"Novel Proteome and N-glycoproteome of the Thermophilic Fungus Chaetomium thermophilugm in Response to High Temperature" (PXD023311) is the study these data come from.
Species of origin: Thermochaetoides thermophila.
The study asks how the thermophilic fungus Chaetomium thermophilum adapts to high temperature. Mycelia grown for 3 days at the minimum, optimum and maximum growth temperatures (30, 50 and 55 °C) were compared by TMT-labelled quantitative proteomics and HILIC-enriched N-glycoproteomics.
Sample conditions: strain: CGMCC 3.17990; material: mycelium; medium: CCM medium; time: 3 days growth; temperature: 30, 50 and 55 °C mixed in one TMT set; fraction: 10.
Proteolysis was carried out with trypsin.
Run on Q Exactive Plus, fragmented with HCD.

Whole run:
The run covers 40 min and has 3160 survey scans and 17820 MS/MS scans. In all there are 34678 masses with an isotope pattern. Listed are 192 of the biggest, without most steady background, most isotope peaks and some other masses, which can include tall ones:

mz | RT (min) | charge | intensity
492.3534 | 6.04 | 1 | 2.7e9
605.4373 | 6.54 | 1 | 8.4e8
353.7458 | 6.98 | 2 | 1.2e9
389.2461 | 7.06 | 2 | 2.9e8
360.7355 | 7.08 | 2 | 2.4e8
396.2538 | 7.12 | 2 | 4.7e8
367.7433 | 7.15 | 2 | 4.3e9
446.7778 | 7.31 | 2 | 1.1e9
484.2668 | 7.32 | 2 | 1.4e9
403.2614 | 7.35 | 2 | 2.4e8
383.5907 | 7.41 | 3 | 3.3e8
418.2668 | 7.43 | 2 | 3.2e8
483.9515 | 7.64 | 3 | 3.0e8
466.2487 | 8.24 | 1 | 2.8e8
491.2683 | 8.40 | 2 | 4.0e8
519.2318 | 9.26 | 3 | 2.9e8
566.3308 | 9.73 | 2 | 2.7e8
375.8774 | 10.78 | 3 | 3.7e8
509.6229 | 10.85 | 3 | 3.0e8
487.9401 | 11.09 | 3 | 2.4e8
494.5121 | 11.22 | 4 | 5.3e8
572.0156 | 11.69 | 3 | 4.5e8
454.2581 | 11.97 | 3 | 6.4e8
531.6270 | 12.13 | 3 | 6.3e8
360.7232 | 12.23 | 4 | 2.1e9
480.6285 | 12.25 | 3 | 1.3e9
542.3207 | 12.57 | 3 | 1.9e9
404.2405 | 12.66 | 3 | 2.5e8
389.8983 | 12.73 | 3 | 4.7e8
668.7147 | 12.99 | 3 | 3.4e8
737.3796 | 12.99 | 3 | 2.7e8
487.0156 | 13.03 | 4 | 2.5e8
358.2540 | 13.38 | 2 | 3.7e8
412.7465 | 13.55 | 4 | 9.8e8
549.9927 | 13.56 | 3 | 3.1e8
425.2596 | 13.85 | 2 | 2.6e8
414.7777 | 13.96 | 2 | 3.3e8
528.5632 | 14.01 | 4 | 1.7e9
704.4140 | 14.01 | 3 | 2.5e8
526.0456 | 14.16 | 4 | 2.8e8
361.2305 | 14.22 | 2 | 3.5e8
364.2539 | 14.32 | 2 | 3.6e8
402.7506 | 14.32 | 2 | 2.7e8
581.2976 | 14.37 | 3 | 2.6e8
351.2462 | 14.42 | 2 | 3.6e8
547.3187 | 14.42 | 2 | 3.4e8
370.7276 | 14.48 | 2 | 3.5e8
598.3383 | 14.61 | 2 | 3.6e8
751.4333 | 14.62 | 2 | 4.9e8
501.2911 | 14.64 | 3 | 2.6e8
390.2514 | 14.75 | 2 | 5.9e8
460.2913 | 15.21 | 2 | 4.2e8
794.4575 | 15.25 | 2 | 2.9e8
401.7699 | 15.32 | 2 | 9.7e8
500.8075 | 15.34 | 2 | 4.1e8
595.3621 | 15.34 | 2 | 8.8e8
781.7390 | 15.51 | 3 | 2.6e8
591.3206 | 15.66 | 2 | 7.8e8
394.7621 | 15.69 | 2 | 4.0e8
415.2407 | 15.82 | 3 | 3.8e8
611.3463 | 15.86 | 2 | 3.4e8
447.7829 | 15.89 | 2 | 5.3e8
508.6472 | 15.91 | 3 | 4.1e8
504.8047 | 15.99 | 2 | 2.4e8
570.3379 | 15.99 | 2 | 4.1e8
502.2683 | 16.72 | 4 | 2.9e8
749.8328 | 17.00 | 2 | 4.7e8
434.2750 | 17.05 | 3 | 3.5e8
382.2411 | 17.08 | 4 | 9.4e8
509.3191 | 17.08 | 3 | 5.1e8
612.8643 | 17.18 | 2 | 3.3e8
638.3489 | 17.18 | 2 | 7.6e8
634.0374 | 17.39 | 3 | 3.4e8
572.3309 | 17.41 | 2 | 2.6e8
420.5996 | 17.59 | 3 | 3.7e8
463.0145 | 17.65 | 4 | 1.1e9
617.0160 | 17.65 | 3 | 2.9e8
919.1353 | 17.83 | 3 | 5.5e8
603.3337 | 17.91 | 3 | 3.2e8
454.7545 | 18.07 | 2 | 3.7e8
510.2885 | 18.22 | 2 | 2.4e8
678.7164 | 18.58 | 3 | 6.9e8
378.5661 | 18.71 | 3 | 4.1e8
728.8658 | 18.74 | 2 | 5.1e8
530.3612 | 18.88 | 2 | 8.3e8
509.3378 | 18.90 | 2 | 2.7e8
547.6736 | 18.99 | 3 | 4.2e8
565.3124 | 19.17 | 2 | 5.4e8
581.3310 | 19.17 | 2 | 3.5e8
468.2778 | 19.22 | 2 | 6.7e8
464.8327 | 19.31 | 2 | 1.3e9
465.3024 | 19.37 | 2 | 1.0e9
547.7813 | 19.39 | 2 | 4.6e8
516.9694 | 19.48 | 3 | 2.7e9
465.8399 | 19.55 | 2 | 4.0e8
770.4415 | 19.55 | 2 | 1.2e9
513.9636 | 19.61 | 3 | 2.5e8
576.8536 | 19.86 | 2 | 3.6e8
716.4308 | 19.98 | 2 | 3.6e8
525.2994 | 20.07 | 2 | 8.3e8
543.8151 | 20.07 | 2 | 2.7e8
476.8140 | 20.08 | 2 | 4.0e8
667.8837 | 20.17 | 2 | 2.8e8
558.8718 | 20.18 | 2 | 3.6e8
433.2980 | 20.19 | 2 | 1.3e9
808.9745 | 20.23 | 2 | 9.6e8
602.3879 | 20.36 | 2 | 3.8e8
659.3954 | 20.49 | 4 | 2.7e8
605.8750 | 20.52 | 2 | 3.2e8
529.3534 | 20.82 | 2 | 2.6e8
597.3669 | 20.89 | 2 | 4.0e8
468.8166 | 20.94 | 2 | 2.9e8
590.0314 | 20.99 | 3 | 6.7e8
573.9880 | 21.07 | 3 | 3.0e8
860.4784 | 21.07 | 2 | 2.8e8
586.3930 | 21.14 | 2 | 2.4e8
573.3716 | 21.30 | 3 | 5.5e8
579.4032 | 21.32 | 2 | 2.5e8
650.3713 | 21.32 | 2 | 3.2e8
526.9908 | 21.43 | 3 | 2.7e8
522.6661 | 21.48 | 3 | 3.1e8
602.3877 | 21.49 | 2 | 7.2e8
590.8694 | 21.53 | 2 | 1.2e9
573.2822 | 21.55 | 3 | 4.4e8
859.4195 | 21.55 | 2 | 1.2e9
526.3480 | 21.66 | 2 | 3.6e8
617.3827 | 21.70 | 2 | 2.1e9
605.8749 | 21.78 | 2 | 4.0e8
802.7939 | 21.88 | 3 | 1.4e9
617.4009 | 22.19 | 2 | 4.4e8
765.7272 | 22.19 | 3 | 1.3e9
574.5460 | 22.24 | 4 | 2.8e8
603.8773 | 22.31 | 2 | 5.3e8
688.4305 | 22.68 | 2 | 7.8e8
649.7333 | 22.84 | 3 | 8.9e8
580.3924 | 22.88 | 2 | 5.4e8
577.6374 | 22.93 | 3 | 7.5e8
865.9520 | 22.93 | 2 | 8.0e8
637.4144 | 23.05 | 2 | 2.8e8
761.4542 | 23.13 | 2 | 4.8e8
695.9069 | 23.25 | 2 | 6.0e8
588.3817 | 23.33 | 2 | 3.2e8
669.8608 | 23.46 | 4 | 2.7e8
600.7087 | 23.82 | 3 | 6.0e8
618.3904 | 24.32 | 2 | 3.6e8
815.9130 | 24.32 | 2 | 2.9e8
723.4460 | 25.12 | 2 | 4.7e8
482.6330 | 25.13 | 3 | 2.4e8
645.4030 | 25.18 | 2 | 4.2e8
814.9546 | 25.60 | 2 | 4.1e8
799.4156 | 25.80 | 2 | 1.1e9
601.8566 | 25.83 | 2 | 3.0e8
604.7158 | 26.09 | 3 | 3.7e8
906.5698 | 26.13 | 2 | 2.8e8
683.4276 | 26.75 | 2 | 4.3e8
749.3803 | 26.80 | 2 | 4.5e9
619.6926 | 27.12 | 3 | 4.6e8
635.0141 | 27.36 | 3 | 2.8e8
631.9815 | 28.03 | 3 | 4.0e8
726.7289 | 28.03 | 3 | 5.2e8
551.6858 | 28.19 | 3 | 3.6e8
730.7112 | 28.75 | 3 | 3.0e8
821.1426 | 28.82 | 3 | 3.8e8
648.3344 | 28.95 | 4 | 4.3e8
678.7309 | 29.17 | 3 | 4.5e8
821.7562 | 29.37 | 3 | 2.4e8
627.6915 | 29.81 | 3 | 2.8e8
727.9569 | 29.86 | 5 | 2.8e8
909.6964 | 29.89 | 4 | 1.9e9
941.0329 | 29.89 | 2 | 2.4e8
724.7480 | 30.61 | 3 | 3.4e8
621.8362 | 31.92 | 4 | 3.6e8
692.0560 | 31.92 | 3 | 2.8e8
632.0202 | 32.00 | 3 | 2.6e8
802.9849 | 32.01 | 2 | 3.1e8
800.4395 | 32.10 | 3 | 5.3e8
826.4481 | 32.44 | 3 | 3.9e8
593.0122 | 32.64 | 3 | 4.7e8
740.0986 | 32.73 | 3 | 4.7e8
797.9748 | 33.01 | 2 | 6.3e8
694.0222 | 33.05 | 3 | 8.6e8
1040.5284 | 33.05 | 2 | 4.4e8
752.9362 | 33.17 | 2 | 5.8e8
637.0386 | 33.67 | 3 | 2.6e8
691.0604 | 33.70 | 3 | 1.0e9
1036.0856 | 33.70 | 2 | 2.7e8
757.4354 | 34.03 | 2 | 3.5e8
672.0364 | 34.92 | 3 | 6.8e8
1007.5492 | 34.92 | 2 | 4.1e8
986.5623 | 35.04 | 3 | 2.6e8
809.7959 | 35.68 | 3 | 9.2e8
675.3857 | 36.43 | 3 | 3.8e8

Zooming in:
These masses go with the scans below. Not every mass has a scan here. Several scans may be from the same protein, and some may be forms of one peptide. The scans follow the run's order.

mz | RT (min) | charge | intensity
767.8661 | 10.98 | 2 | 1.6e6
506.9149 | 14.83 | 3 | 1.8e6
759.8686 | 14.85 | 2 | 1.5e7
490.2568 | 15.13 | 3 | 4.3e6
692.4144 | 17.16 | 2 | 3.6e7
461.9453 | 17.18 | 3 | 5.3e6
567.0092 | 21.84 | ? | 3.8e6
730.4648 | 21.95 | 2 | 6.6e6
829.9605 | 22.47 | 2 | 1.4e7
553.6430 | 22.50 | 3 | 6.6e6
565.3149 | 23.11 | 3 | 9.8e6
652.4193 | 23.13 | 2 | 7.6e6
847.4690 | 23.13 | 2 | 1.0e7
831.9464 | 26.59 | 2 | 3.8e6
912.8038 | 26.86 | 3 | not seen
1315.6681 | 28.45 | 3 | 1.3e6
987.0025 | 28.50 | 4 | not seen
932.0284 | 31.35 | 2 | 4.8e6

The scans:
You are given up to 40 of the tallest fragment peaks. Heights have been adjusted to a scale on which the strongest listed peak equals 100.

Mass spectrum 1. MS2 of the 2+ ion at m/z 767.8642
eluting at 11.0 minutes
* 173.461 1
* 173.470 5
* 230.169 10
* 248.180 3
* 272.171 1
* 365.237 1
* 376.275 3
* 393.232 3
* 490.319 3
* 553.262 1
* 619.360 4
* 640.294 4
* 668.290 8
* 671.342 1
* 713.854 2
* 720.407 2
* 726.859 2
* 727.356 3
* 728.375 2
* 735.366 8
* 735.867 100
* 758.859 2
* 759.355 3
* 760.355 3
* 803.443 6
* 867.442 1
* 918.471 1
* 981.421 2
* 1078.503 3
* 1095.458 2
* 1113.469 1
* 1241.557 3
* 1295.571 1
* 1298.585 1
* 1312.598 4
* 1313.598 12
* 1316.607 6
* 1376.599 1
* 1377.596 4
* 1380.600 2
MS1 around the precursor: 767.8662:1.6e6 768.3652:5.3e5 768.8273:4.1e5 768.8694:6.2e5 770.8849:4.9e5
Interpreted peaks:
230.169	intact tag
365.237	a1
376.275	y1
393.232	b1
490.319	y2
553.262	b2
619.360	y3
640.294	a3
668.290	b3
720.407	y4
735.867	precursor-CH4SO²⁺
758.859	precursor-H2O²⁺
759.355	precursor-NH3²⁺
803.443	y5-CH4SO
867.442	y5
918.471	y6-CH4SO
981.421	b6-CH4SO
1078.503	y7-CH4SO
1095.458	b7-CH4SO
ID: [+229.1629]-YC[+57.0215]DM[+15.9949]TENK[+229.1629] - firm, 99%

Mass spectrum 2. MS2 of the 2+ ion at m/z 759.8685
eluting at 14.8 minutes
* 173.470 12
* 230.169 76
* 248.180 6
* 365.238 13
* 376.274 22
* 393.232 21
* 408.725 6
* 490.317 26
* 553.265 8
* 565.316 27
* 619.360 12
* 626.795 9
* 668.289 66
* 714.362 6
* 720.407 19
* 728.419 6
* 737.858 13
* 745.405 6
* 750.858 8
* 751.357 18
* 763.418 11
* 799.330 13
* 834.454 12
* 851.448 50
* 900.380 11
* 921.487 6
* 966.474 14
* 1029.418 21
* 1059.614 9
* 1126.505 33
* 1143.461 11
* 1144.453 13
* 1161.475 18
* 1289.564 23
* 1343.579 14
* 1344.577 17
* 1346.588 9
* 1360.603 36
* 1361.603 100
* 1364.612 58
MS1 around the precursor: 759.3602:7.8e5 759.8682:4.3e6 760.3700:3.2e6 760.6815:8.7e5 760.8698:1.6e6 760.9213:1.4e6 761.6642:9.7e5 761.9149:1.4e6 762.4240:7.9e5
Relative to scan 1, the neutral mass is about 15.99 Da lighter. Recurring here: that scan's b1, b2, b3, y1, y2, y3 and y4. Shifted by that mass: that scan's y5 to 851.448.
Interpreted peaks:
230.169	intact tag
365.238	a1
376.274	y1
393.232	b1
490.317	y2
553.265	b2
619.360	y3
668.289	b3
720.407	y4
750.858	precursor-H2O²⁺
751.357	precursor-NH3²⁺
799.330	b4
851.448	y5
900.380	b5
966.474	y6
1029.418	b6
1126.505	y7
1143.461	b7
ID: [+229.1629]-YC[+57.0215]DMTENK[+229.1629] - firm, 99%

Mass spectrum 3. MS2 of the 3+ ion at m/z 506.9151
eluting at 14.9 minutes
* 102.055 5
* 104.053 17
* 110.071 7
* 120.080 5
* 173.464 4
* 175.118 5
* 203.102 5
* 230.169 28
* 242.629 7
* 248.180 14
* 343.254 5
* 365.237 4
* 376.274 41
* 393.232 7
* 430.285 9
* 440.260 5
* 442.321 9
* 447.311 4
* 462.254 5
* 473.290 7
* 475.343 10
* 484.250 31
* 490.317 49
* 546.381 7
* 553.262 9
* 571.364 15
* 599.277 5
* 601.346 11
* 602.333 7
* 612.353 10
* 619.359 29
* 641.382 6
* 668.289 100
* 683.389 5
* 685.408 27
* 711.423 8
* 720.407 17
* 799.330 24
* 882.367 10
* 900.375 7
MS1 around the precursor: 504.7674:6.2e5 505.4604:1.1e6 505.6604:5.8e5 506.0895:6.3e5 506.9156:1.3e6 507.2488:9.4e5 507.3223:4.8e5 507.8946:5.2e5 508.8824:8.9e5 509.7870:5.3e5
The same neutral mass as scan 2, in a different charge state and at about the same time. Recurring here: that scan's b2, b3, b4, b5, y1, y2, y3 and y4.
Interpreted peaks:
102.055	Imm-E
104.053	Imm-M
230.169	intact tag
365.237	a1
376.274	y1
393.232	b1
473.290	y2-NH3
490.317	y2
553.262	b2
601.346	y3-H2O
602.333	y3-NH3
619.359	y3
668.289	b3
720.407	y4
799.330	b4
882.367	b5-H2O
900.375	b5
ID: [+229.1629]-YC[+57.0215]DMTENK[+229.1629] - firm, 99%

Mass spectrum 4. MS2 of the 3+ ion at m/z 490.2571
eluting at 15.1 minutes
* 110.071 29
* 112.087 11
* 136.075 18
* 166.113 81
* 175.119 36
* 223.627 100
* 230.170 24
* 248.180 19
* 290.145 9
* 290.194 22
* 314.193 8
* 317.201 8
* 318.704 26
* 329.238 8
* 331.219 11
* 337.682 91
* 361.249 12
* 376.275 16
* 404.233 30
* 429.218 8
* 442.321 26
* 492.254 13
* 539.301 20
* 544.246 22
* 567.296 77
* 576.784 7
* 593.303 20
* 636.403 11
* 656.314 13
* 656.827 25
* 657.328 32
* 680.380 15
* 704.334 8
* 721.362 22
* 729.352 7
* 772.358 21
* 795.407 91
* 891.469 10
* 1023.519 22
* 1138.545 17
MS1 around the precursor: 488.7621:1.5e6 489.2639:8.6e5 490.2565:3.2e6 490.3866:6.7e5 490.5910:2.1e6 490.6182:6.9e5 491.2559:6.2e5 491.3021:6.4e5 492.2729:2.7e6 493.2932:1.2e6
Interpreted peaks:
112.087	Imm-R-NH3
136.075	Imm-Y
166.113	y2²⁺
175.119	y1
223.627	y3²⁺
230.170	intact tag
314.193	y2-NH3
317.201	b1
331.219	y2
337.682	y5²⁺
404.233	b2
429.218	y3-NH3
539.301	a3
544.246	y4-NH3
567.296	b3
576.784	y9²⁺
657.328	y5-NH3
680.380	b4
772.358	y6-NH3
795.407	b5
1023.519	b7
1138.545	b8
ID: [+229.1629]-SSYIDLDDRR - firm, 99%

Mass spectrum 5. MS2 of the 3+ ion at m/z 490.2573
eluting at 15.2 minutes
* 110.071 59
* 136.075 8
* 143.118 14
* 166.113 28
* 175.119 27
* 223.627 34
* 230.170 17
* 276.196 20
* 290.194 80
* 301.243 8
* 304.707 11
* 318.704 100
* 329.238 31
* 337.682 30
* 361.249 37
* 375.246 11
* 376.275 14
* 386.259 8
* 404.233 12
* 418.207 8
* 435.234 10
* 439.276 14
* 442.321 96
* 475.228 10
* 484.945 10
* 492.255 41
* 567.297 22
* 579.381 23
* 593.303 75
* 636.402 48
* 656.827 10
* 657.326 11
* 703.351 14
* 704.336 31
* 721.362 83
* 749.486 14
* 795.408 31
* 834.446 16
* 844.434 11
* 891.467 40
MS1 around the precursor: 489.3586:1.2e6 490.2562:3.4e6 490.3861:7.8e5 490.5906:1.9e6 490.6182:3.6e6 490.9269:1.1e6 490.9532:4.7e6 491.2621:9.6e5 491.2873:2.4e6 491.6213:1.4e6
Same precursor as scan 4 and at about the same time. Recurring here: scan 4's b2, b3, b5, y1, y2²⁺, y3²⁺ and y5²⁺.
Interpreted peaks:
136.075	Imm-Y
166.113	y2²⁺
175.119	y1
223.627	y3²⁺
230.170	intact tag
337.682	y5²⁺
404.233	b2
567.297	b3
657.326	y5-NH3
795.408	b5
ID: [+229.1629]-SSYIDLDDRR - firm, 99%

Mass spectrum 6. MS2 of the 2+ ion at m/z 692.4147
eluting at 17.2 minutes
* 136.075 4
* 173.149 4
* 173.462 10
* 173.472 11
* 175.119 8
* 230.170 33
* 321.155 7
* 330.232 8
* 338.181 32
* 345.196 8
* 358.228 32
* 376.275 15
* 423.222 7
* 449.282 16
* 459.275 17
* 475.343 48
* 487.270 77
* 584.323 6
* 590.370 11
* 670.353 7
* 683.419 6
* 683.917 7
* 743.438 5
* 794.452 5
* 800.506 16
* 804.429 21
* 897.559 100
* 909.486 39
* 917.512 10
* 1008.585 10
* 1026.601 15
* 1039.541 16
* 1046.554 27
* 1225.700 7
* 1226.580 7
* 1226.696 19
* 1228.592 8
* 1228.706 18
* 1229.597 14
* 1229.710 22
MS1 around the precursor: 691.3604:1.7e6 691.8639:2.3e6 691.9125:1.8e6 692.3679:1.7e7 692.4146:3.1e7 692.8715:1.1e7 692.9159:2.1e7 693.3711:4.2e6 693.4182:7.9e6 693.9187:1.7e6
Interpreted peaks:
230.170	intact tag
330.232	a1
358.228	b1
376.275	y1
423.222	PPLD internal
449.282	y6²⁺
459.275	a2
475.343	y2
487.270	b2
584.323	b3
590.370	y3
794.452	b5
800.506	y5
897.559	y6
909.486	b6
1008.585	y7-H2O
1026.601	y7
ID: [+229.1629]-QEPPLDVK[+229.1629] - firm, 99%
Likely co-fragmented peptide: [+229.1629]-DGSTTIIEYR (2+, m/z 692.37): y1 175.119, y2 338.181, b6 804.429, b7 917.512, y9 1039.541, b8 1046.554

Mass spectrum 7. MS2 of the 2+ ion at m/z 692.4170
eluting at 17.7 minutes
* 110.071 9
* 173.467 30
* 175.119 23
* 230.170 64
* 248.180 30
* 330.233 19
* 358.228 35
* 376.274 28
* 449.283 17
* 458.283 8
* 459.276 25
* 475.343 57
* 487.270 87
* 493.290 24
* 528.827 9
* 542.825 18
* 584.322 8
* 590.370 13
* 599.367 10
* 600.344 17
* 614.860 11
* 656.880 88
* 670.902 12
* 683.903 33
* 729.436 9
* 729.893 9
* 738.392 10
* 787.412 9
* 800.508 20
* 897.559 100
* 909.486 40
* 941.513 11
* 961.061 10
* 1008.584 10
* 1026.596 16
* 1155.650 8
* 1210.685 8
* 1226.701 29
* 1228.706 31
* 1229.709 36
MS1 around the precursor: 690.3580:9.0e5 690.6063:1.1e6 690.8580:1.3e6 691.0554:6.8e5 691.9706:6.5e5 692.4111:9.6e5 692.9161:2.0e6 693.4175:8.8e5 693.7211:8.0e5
The same precursor as scan 6. The peaks in common include scan 6's b6, y1, y2, y3, y5, y6, y6²⁺ and y7.
Interpreted peaks:
230.170	intact tag
330.233	a1
358.228	b1
376.274	y1
449.283	y6²⁺
459.276	a2
475.343	y2
487.270	b2
584.322	b3
590.370	y3
683.903	precursor-NH3²⁺
800.508	y5
897.559	y6
909.486	b6
1008.584	y7-H2O
1026.596	y7
ID: [+229.1629]-QEPPLDVK[+229.1629] - firm, 99%

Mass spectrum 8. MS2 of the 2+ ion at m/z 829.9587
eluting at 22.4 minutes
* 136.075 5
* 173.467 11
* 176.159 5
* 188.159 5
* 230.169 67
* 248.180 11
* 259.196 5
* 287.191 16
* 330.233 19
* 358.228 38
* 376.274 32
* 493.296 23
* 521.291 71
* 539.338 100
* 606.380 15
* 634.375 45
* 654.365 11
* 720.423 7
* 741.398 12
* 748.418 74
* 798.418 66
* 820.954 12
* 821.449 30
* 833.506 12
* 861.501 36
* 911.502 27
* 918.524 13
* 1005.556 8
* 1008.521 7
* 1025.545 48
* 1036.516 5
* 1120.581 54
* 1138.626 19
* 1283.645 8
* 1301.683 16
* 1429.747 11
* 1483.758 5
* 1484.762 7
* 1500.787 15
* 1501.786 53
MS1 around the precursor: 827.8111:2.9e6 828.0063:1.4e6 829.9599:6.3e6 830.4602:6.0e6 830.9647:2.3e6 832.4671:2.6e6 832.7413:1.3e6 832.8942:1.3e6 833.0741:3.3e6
Interpreted peaks:
136.075	Imm-Y
230.169	intact tag
259.196	a1
287.191	b1
330.233	a2
358.228	b2
376.274	y1
493.296	a3
521.291	b3
539.338	y2
606.380	a4
634.375	b4
654.365	y3
720.423	a5
741.398	y4
748.418	b5
798.418	y5
820.954	precursor-H2O²⁺
821.449	precursor-NH3²⁺
833.506	a6
861.501	b6
911.502	y6
918.524	b7
1005.556	b8
1008.521	y7-NH3
1025.545	y7
1120.581	b9
1138.626	y8
1283.645	b10
1301.683	y9
ID: [+229.1629]-GAYINIGSDYK[+229.1629] - firm, 99%

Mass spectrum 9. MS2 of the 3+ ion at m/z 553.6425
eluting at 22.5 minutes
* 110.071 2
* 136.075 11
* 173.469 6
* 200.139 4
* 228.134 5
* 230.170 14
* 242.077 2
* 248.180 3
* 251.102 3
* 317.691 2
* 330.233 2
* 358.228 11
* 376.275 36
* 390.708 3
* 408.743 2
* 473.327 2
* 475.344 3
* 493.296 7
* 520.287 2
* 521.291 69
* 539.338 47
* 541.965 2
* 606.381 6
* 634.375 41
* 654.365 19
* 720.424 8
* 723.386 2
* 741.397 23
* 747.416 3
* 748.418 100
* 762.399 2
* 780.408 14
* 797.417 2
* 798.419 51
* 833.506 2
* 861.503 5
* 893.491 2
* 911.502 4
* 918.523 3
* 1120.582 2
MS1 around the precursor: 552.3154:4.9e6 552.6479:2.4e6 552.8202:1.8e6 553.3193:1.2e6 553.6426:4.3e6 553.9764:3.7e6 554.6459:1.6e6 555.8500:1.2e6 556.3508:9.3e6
Same neutral mass as scan 8, in a different charge state and at about the same time. Recurring here: that scan's b7, b9, y1, y2, y3, y4, y5 and y6.
Interpreted peaks:
136.075	Imm-Y
200.139	IN-CO internal
228.134	IN internal
230.170	intact tag
330.233	a2
358.228	b2
376.275	y1
390.708	y5-H2O²⁺
493.296	a3
521.291	b3
539.338	y2
606.381	a4
634.375	b4
654.365	y3
720.424	a5
723.386	y4-H2O
741.397	y4
748.418	b5
780.408	y5-H2O
798.419	y5
833.506	a6
861.503	b6
893.491	y6-H2O
911.502	y6
918.523	b7
1120.582	b9
ID: [+229.1629]-GAYINIGSDYK[+229.1629] - firm, 99%

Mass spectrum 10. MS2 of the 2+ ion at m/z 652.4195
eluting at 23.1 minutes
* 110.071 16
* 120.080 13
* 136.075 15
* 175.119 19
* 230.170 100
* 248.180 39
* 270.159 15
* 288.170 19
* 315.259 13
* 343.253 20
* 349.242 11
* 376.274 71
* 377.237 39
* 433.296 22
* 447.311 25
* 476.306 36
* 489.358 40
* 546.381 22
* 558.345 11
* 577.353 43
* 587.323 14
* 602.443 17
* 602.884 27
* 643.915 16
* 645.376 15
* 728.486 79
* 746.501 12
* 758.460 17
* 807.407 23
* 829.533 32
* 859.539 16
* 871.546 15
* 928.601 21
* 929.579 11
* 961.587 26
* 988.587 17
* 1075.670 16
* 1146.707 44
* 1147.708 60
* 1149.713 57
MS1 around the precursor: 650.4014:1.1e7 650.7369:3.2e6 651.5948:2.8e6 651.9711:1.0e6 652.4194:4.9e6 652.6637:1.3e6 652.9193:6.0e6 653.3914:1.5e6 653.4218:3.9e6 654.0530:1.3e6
Interpreted peaks:
230.170	intact tag
315.259	a1
343.253	b1
376.274	y1
433.296	y2
546.381	y3
558.345	b3
645.376	b4
728.486	y5-H2O
746.501	y5
758.460	b5
871.546	b6
961.587	y7
ID: [+229.1629]-LSQSILGK[+229.1629] - firm, 99%

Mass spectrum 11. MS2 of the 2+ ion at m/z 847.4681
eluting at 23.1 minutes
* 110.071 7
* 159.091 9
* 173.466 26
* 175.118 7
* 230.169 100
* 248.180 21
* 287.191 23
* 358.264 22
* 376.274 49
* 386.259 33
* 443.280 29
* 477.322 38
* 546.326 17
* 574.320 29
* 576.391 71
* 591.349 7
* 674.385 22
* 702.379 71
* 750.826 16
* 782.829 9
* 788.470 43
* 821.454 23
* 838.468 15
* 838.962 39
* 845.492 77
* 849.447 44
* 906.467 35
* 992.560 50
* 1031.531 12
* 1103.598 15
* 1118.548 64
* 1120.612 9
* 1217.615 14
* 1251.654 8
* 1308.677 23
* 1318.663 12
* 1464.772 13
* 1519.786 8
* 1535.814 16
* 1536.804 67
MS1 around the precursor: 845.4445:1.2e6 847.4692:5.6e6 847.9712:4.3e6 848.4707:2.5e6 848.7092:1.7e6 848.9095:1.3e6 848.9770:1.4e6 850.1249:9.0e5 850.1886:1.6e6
Interpreted peaks:
230.169	intact tag
287.191	b1
358.264	a2
376.274	y1
386.259	b2
443.280	b3
477.322	y2
546.326	a4
574.320	b4
576.391	y3
674.385	y4-NH3
702.379	b5
788.470	y5
821.454	a6
838.468	precursor-H2O²⁺
838.962	precursor-NH3²⁺
845.492	y6
849.447	b6
906.467	b7
992.560	y7
1103.598	y8-NH3
1118.548	b9
1120.612	y8
1217.615	b10
1251.654	y9
1308.677	y10
1318.663	b11
ID: [+229.1629]-GVGMQFGPDVTK[+229.1629] - firm, 99%

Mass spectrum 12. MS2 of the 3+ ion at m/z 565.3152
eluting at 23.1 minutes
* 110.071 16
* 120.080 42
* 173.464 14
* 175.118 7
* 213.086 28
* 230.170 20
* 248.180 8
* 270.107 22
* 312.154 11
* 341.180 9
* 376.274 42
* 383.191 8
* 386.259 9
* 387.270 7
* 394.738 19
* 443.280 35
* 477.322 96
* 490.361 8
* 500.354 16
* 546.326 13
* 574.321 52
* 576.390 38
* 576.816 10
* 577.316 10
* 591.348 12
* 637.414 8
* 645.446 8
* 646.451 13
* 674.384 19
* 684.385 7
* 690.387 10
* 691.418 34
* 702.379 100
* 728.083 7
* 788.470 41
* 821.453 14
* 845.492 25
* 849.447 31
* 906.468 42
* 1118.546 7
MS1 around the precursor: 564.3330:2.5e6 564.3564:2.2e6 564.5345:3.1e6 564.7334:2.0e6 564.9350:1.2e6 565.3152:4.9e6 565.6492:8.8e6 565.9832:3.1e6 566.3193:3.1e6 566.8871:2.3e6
Same neutral mass as scan 11, in a different charge state and at about the same time. Shared peaks include scan 11's b6, b7, b9, y1, y2, y3, y5 and y6.
Interpreted peaks:
120.080	Imm-F
213.086	PD internal
230.170	intact tag
270.107	GPD internal
312.154	PDV internal
376.274	y1
386.259	b2
394.738	y5²⁺
443.280	b3
477.322	y2
546.326	a4
574.321	b4
576.390	y3
674.384	y4-NH3
691.418	y4
702.379	b5
788.470	y5
821.453	a6
845.492	y6
849.447	b6
906.468	b7
1118.546	b9
ID: [+229.1629]-GVGMQFGPDVTK[+229.1629] - firm, 99%

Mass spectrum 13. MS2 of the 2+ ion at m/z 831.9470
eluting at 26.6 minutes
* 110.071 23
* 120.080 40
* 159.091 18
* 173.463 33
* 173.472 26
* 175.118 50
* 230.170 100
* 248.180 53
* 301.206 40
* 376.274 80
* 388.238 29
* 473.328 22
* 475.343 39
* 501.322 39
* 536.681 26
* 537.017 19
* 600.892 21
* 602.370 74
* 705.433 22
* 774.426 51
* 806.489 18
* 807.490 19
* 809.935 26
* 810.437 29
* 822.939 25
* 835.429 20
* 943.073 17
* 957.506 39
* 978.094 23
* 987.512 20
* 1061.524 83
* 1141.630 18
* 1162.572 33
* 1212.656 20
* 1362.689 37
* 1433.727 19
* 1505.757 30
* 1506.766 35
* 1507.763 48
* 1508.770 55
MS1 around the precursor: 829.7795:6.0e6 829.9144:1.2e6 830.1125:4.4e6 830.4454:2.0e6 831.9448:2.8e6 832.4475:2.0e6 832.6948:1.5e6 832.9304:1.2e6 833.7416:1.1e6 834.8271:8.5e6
Interpreted peaks:
120.080	Imm-F
175.118	y1
230.170	intact tag
301.206	b1
388.238	b2
473.328	a3
501.322	b3
602.370	b4
822.939	precursor-H2O²⁺
835.429	y7
957.506	b7
1061.524	y9
1141.630	b9
1162.572	y10
1212.656	b10
1362.689	y12
ID: [+229.1629]-ASLTPEELAAFER - firm, 99%

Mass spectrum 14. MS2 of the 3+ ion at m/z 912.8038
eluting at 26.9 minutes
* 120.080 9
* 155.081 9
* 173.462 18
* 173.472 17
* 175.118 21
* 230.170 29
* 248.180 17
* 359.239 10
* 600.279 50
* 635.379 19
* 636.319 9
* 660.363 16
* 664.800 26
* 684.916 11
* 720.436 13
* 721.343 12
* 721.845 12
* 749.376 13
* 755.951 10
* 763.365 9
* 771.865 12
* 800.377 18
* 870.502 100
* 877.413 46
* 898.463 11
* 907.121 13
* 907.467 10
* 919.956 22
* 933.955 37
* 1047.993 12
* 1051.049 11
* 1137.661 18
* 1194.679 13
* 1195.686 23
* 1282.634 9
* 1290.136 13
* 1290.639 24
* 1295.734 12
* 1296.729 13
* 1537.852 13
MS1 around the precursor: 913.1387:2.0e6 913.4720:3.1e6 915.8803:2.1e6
Interpreted peaks:
155.081	GP internal
175.118	y1
230.170	intact tag
359.239	y3
600.279	b7²⁺
636.319	b3
660.363	y6
664.800	b8²⁺
721.343	b9²⁺
721.845	b9²⁺ iso1
771.865	b10²⁺
800.377	b11²⁺
870.502	y8
877.413	b13²⁺
907.121	precursor-NH3³⁺
933.955	b14²⁺
1051.049	y19²⁺
1137.661	y11
1194.679	y12
1295.734	y13
1296.729	y13 iso1
1537.852	y15
ID: [+229.1629]-YQDRYEDELTGPGLPLTAEALR - firm, 99%

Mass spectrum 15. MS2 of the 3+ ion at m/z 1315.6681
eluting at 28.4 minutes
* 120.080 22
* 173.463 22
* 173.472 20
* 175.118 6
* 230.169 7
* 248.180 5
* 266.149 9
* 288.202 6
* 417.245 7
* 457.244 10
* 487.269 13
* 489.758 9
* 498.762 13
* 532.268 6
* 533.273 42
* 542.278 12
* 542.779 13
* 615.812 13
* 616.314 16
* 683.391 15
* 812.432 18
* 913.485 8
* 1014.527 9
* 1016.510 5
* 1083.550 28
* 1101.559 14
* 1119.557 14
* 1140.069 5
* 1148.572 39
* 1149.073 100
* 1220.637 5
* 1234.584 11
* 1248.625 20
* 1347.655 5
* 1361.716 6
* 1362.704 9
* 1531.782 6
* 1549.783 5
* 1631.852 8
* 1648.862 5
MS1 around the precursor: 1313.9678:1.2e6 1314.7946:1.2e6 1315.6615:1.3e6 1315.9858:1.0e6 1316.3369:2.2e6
Interpreted peaks:
120.080	Imm-F
175.118	y1
230.169	intact tag
266.149	PPA internal
288.202	y2
417.245	y3
487.269	b2
532.268	y4
533.273	y4 iso1
683.391	b4
812.432	b5
913.485	b6
1014.527	b7
1083.550	b8-H2O
1101.559	b8
1119.557	y10
1140.069	y22-NH3²⁺
1148.572	y22²⁺
1149.073	y22²⁺ iso1
1220.637	a9
1234.584	y11
1248.625	b9
1347.655	y12
1361.716	b10
1531.782	b12-H2O
1549.783	b12
1648.862	b13
ID: [+229.1629]-QEPVETTSFISTVPPAPTQQSAAIDSSQATIDELR picked at isotope +1 - firm, 98%

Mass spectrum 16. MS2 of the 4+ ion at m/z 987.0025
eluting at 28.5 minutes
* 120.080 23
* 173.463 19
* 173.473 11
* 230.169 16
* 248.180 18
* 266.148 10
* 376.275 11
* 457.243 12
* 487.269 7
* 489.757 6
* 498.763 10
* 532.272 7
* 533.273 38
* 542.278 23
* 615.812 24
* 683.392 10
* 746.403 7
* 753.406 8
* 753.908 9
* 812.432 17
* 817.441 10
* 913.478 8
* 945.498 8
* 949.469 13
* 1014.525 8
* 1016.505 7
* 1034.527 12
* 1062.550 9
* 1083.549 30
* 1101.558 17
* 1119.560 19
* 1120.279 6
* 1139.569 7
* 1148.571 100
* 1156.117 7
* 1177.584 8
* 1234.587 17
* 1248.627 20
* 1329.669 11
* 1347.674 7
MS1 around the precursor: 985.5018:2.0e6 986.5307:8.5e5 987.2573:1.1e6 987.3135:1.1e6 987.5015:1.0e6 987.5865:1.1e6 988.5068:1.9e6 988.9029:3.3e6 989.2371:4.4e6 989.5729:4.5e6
Interpreted peaks:
120.080	Imm-F
230.169	intact tag
266.148	PPA internal
487.269	b2
532.272	y4
533.273	y4 iso1
683.392	b4
746.403	y6
812.432	b5
817.441	y7
913.478	b6
945.498	y8
1014.525	b7
1083.549	b8-H2O
1101.558	b8
1119.560	y10
1139.569	y22-H2O²⁺
1148.571	y22²⁺
1234.587	y11
1248.627	b9
1329.669	y12-H2O
1347.674	y12
ID: [+229.1629]-QEPVETTSFISTVPPAPTQQSAAIDSSQATIDELR picked at isotope +1 - good, 90%

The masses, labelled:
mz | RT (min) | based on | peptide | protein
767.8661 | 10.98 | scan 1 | [+229.1629]-YC[+57.0215]DM[+15.9949]TENK[+229.1629] | Serine/threonine-protein phosphatase (G0S7H5)
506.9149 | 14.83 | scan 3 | [+229.1629]-YC[+57.0215]DMTENK[+229.1629] | Serine/threonine-protein phosphatase (G0S7H5)
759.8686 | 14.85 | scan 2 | [+229.1629]-YC[+57.0215]DMTENK[+229.1629] | Serine/threonine-protein phosphatase (G0S7H5)
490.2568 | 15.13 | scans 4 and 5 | [+229.1629]-SSYIDLDDRR | Uncharacterized protein (G0SGZ9)
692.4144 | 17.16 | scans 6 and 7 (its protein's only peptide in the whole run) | [+229.1629]-QEPPLDVK[+229.1629] | Putative VAMP-associated protein (G0SEG6) (rests on one peptide)
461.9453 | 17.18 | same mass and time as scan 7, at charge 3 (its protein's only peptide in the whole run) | [+229.1629]-QEPPLDVK[+229.1629] | Putative VAMP-associated protein (G0SEG6) (rests on one peptide)
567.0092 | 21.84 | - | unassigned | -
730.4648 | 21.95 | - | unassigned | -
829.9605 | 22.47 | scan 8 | [+229.1629]-GAYINIGSDYK[+229.1629] | Serine/threonine-protein phosphatase (G0S7H5)
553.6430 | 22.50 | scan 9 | [+229.1629]-GAYINIGSDYK[+229.1629] | Serine/threonine-protein phosphatase (G0S7H5)
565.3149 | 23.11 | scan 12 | [+229.1629]-GVGMQFGPDVTK[+229.1629] | Serine/threonine-protein phosphatase (G0S7H5)
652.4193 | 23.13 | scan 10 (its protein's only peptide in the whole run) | [+229.1629]-LSQSILGK[+229.1629] | Zn(2)-C6 fungal-type domain-containing protein (G0SA88) (rests on one peptide)
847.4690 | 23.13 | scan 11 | [+229.1629]-GVGMQFGPDVTK[+229.1629] | Serine/threonine-protein phosphatase (G0S7H5)
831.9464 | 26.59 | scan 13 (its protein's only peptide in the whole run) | [+229.1629]-ASLTPEELAAFER | RING-type E3 ubiquitin transferase (G0S8R6) (rests on one peptide)
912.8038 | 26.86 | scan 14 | [+229.1629]-YQDRYEDELTGPGLPLTAEALR | Uncharacterized protein (G0SGZ9)
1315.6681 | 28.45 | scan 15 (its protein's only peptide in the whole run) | [+229.1629]-QEPVETTSFISTVPPAPTQQSAAIDSSQATIDELR picked at isotope +1 | Putative VAMP-associated protein (G0SEG6) (rests on one peptide)
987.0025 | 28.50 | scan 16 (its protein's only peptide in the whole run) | [+229.1629]-QEPVETTSFISTVPPAPTQQSAAIDSSQATIDELR picked at isotope +1 | Putative VAMP-associated protein (G0SEG6) (rests on one peptide)
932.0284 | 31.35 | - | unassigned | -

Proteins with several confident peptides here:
- Scans 1, 2, 3, 8, 9, 11 and 12: 3 peptides of Serine/threonine-protein phosphatase (CTHT_0028160, G0S7H5, Chaetomium thermophilum). These scans cover residues 531-542 and 581-599 of its 628 residues.
- Scans 4, 5 and 14: 2 peptides of Uncharacterized protein (CTHT_0068150, G0SGZ9, Chaetomium thermophilum). These scans cover residues 426-447 and 532-541 of its 617 residues.
- Scans 6, 7, 15 and 16: 2 peptides of Putative VAMP-associated protein (CTHT_0063680, G0SEG6, Chaetomium thermophilum). These scans cover residues 72-79 and 174-208 of its 285 residues.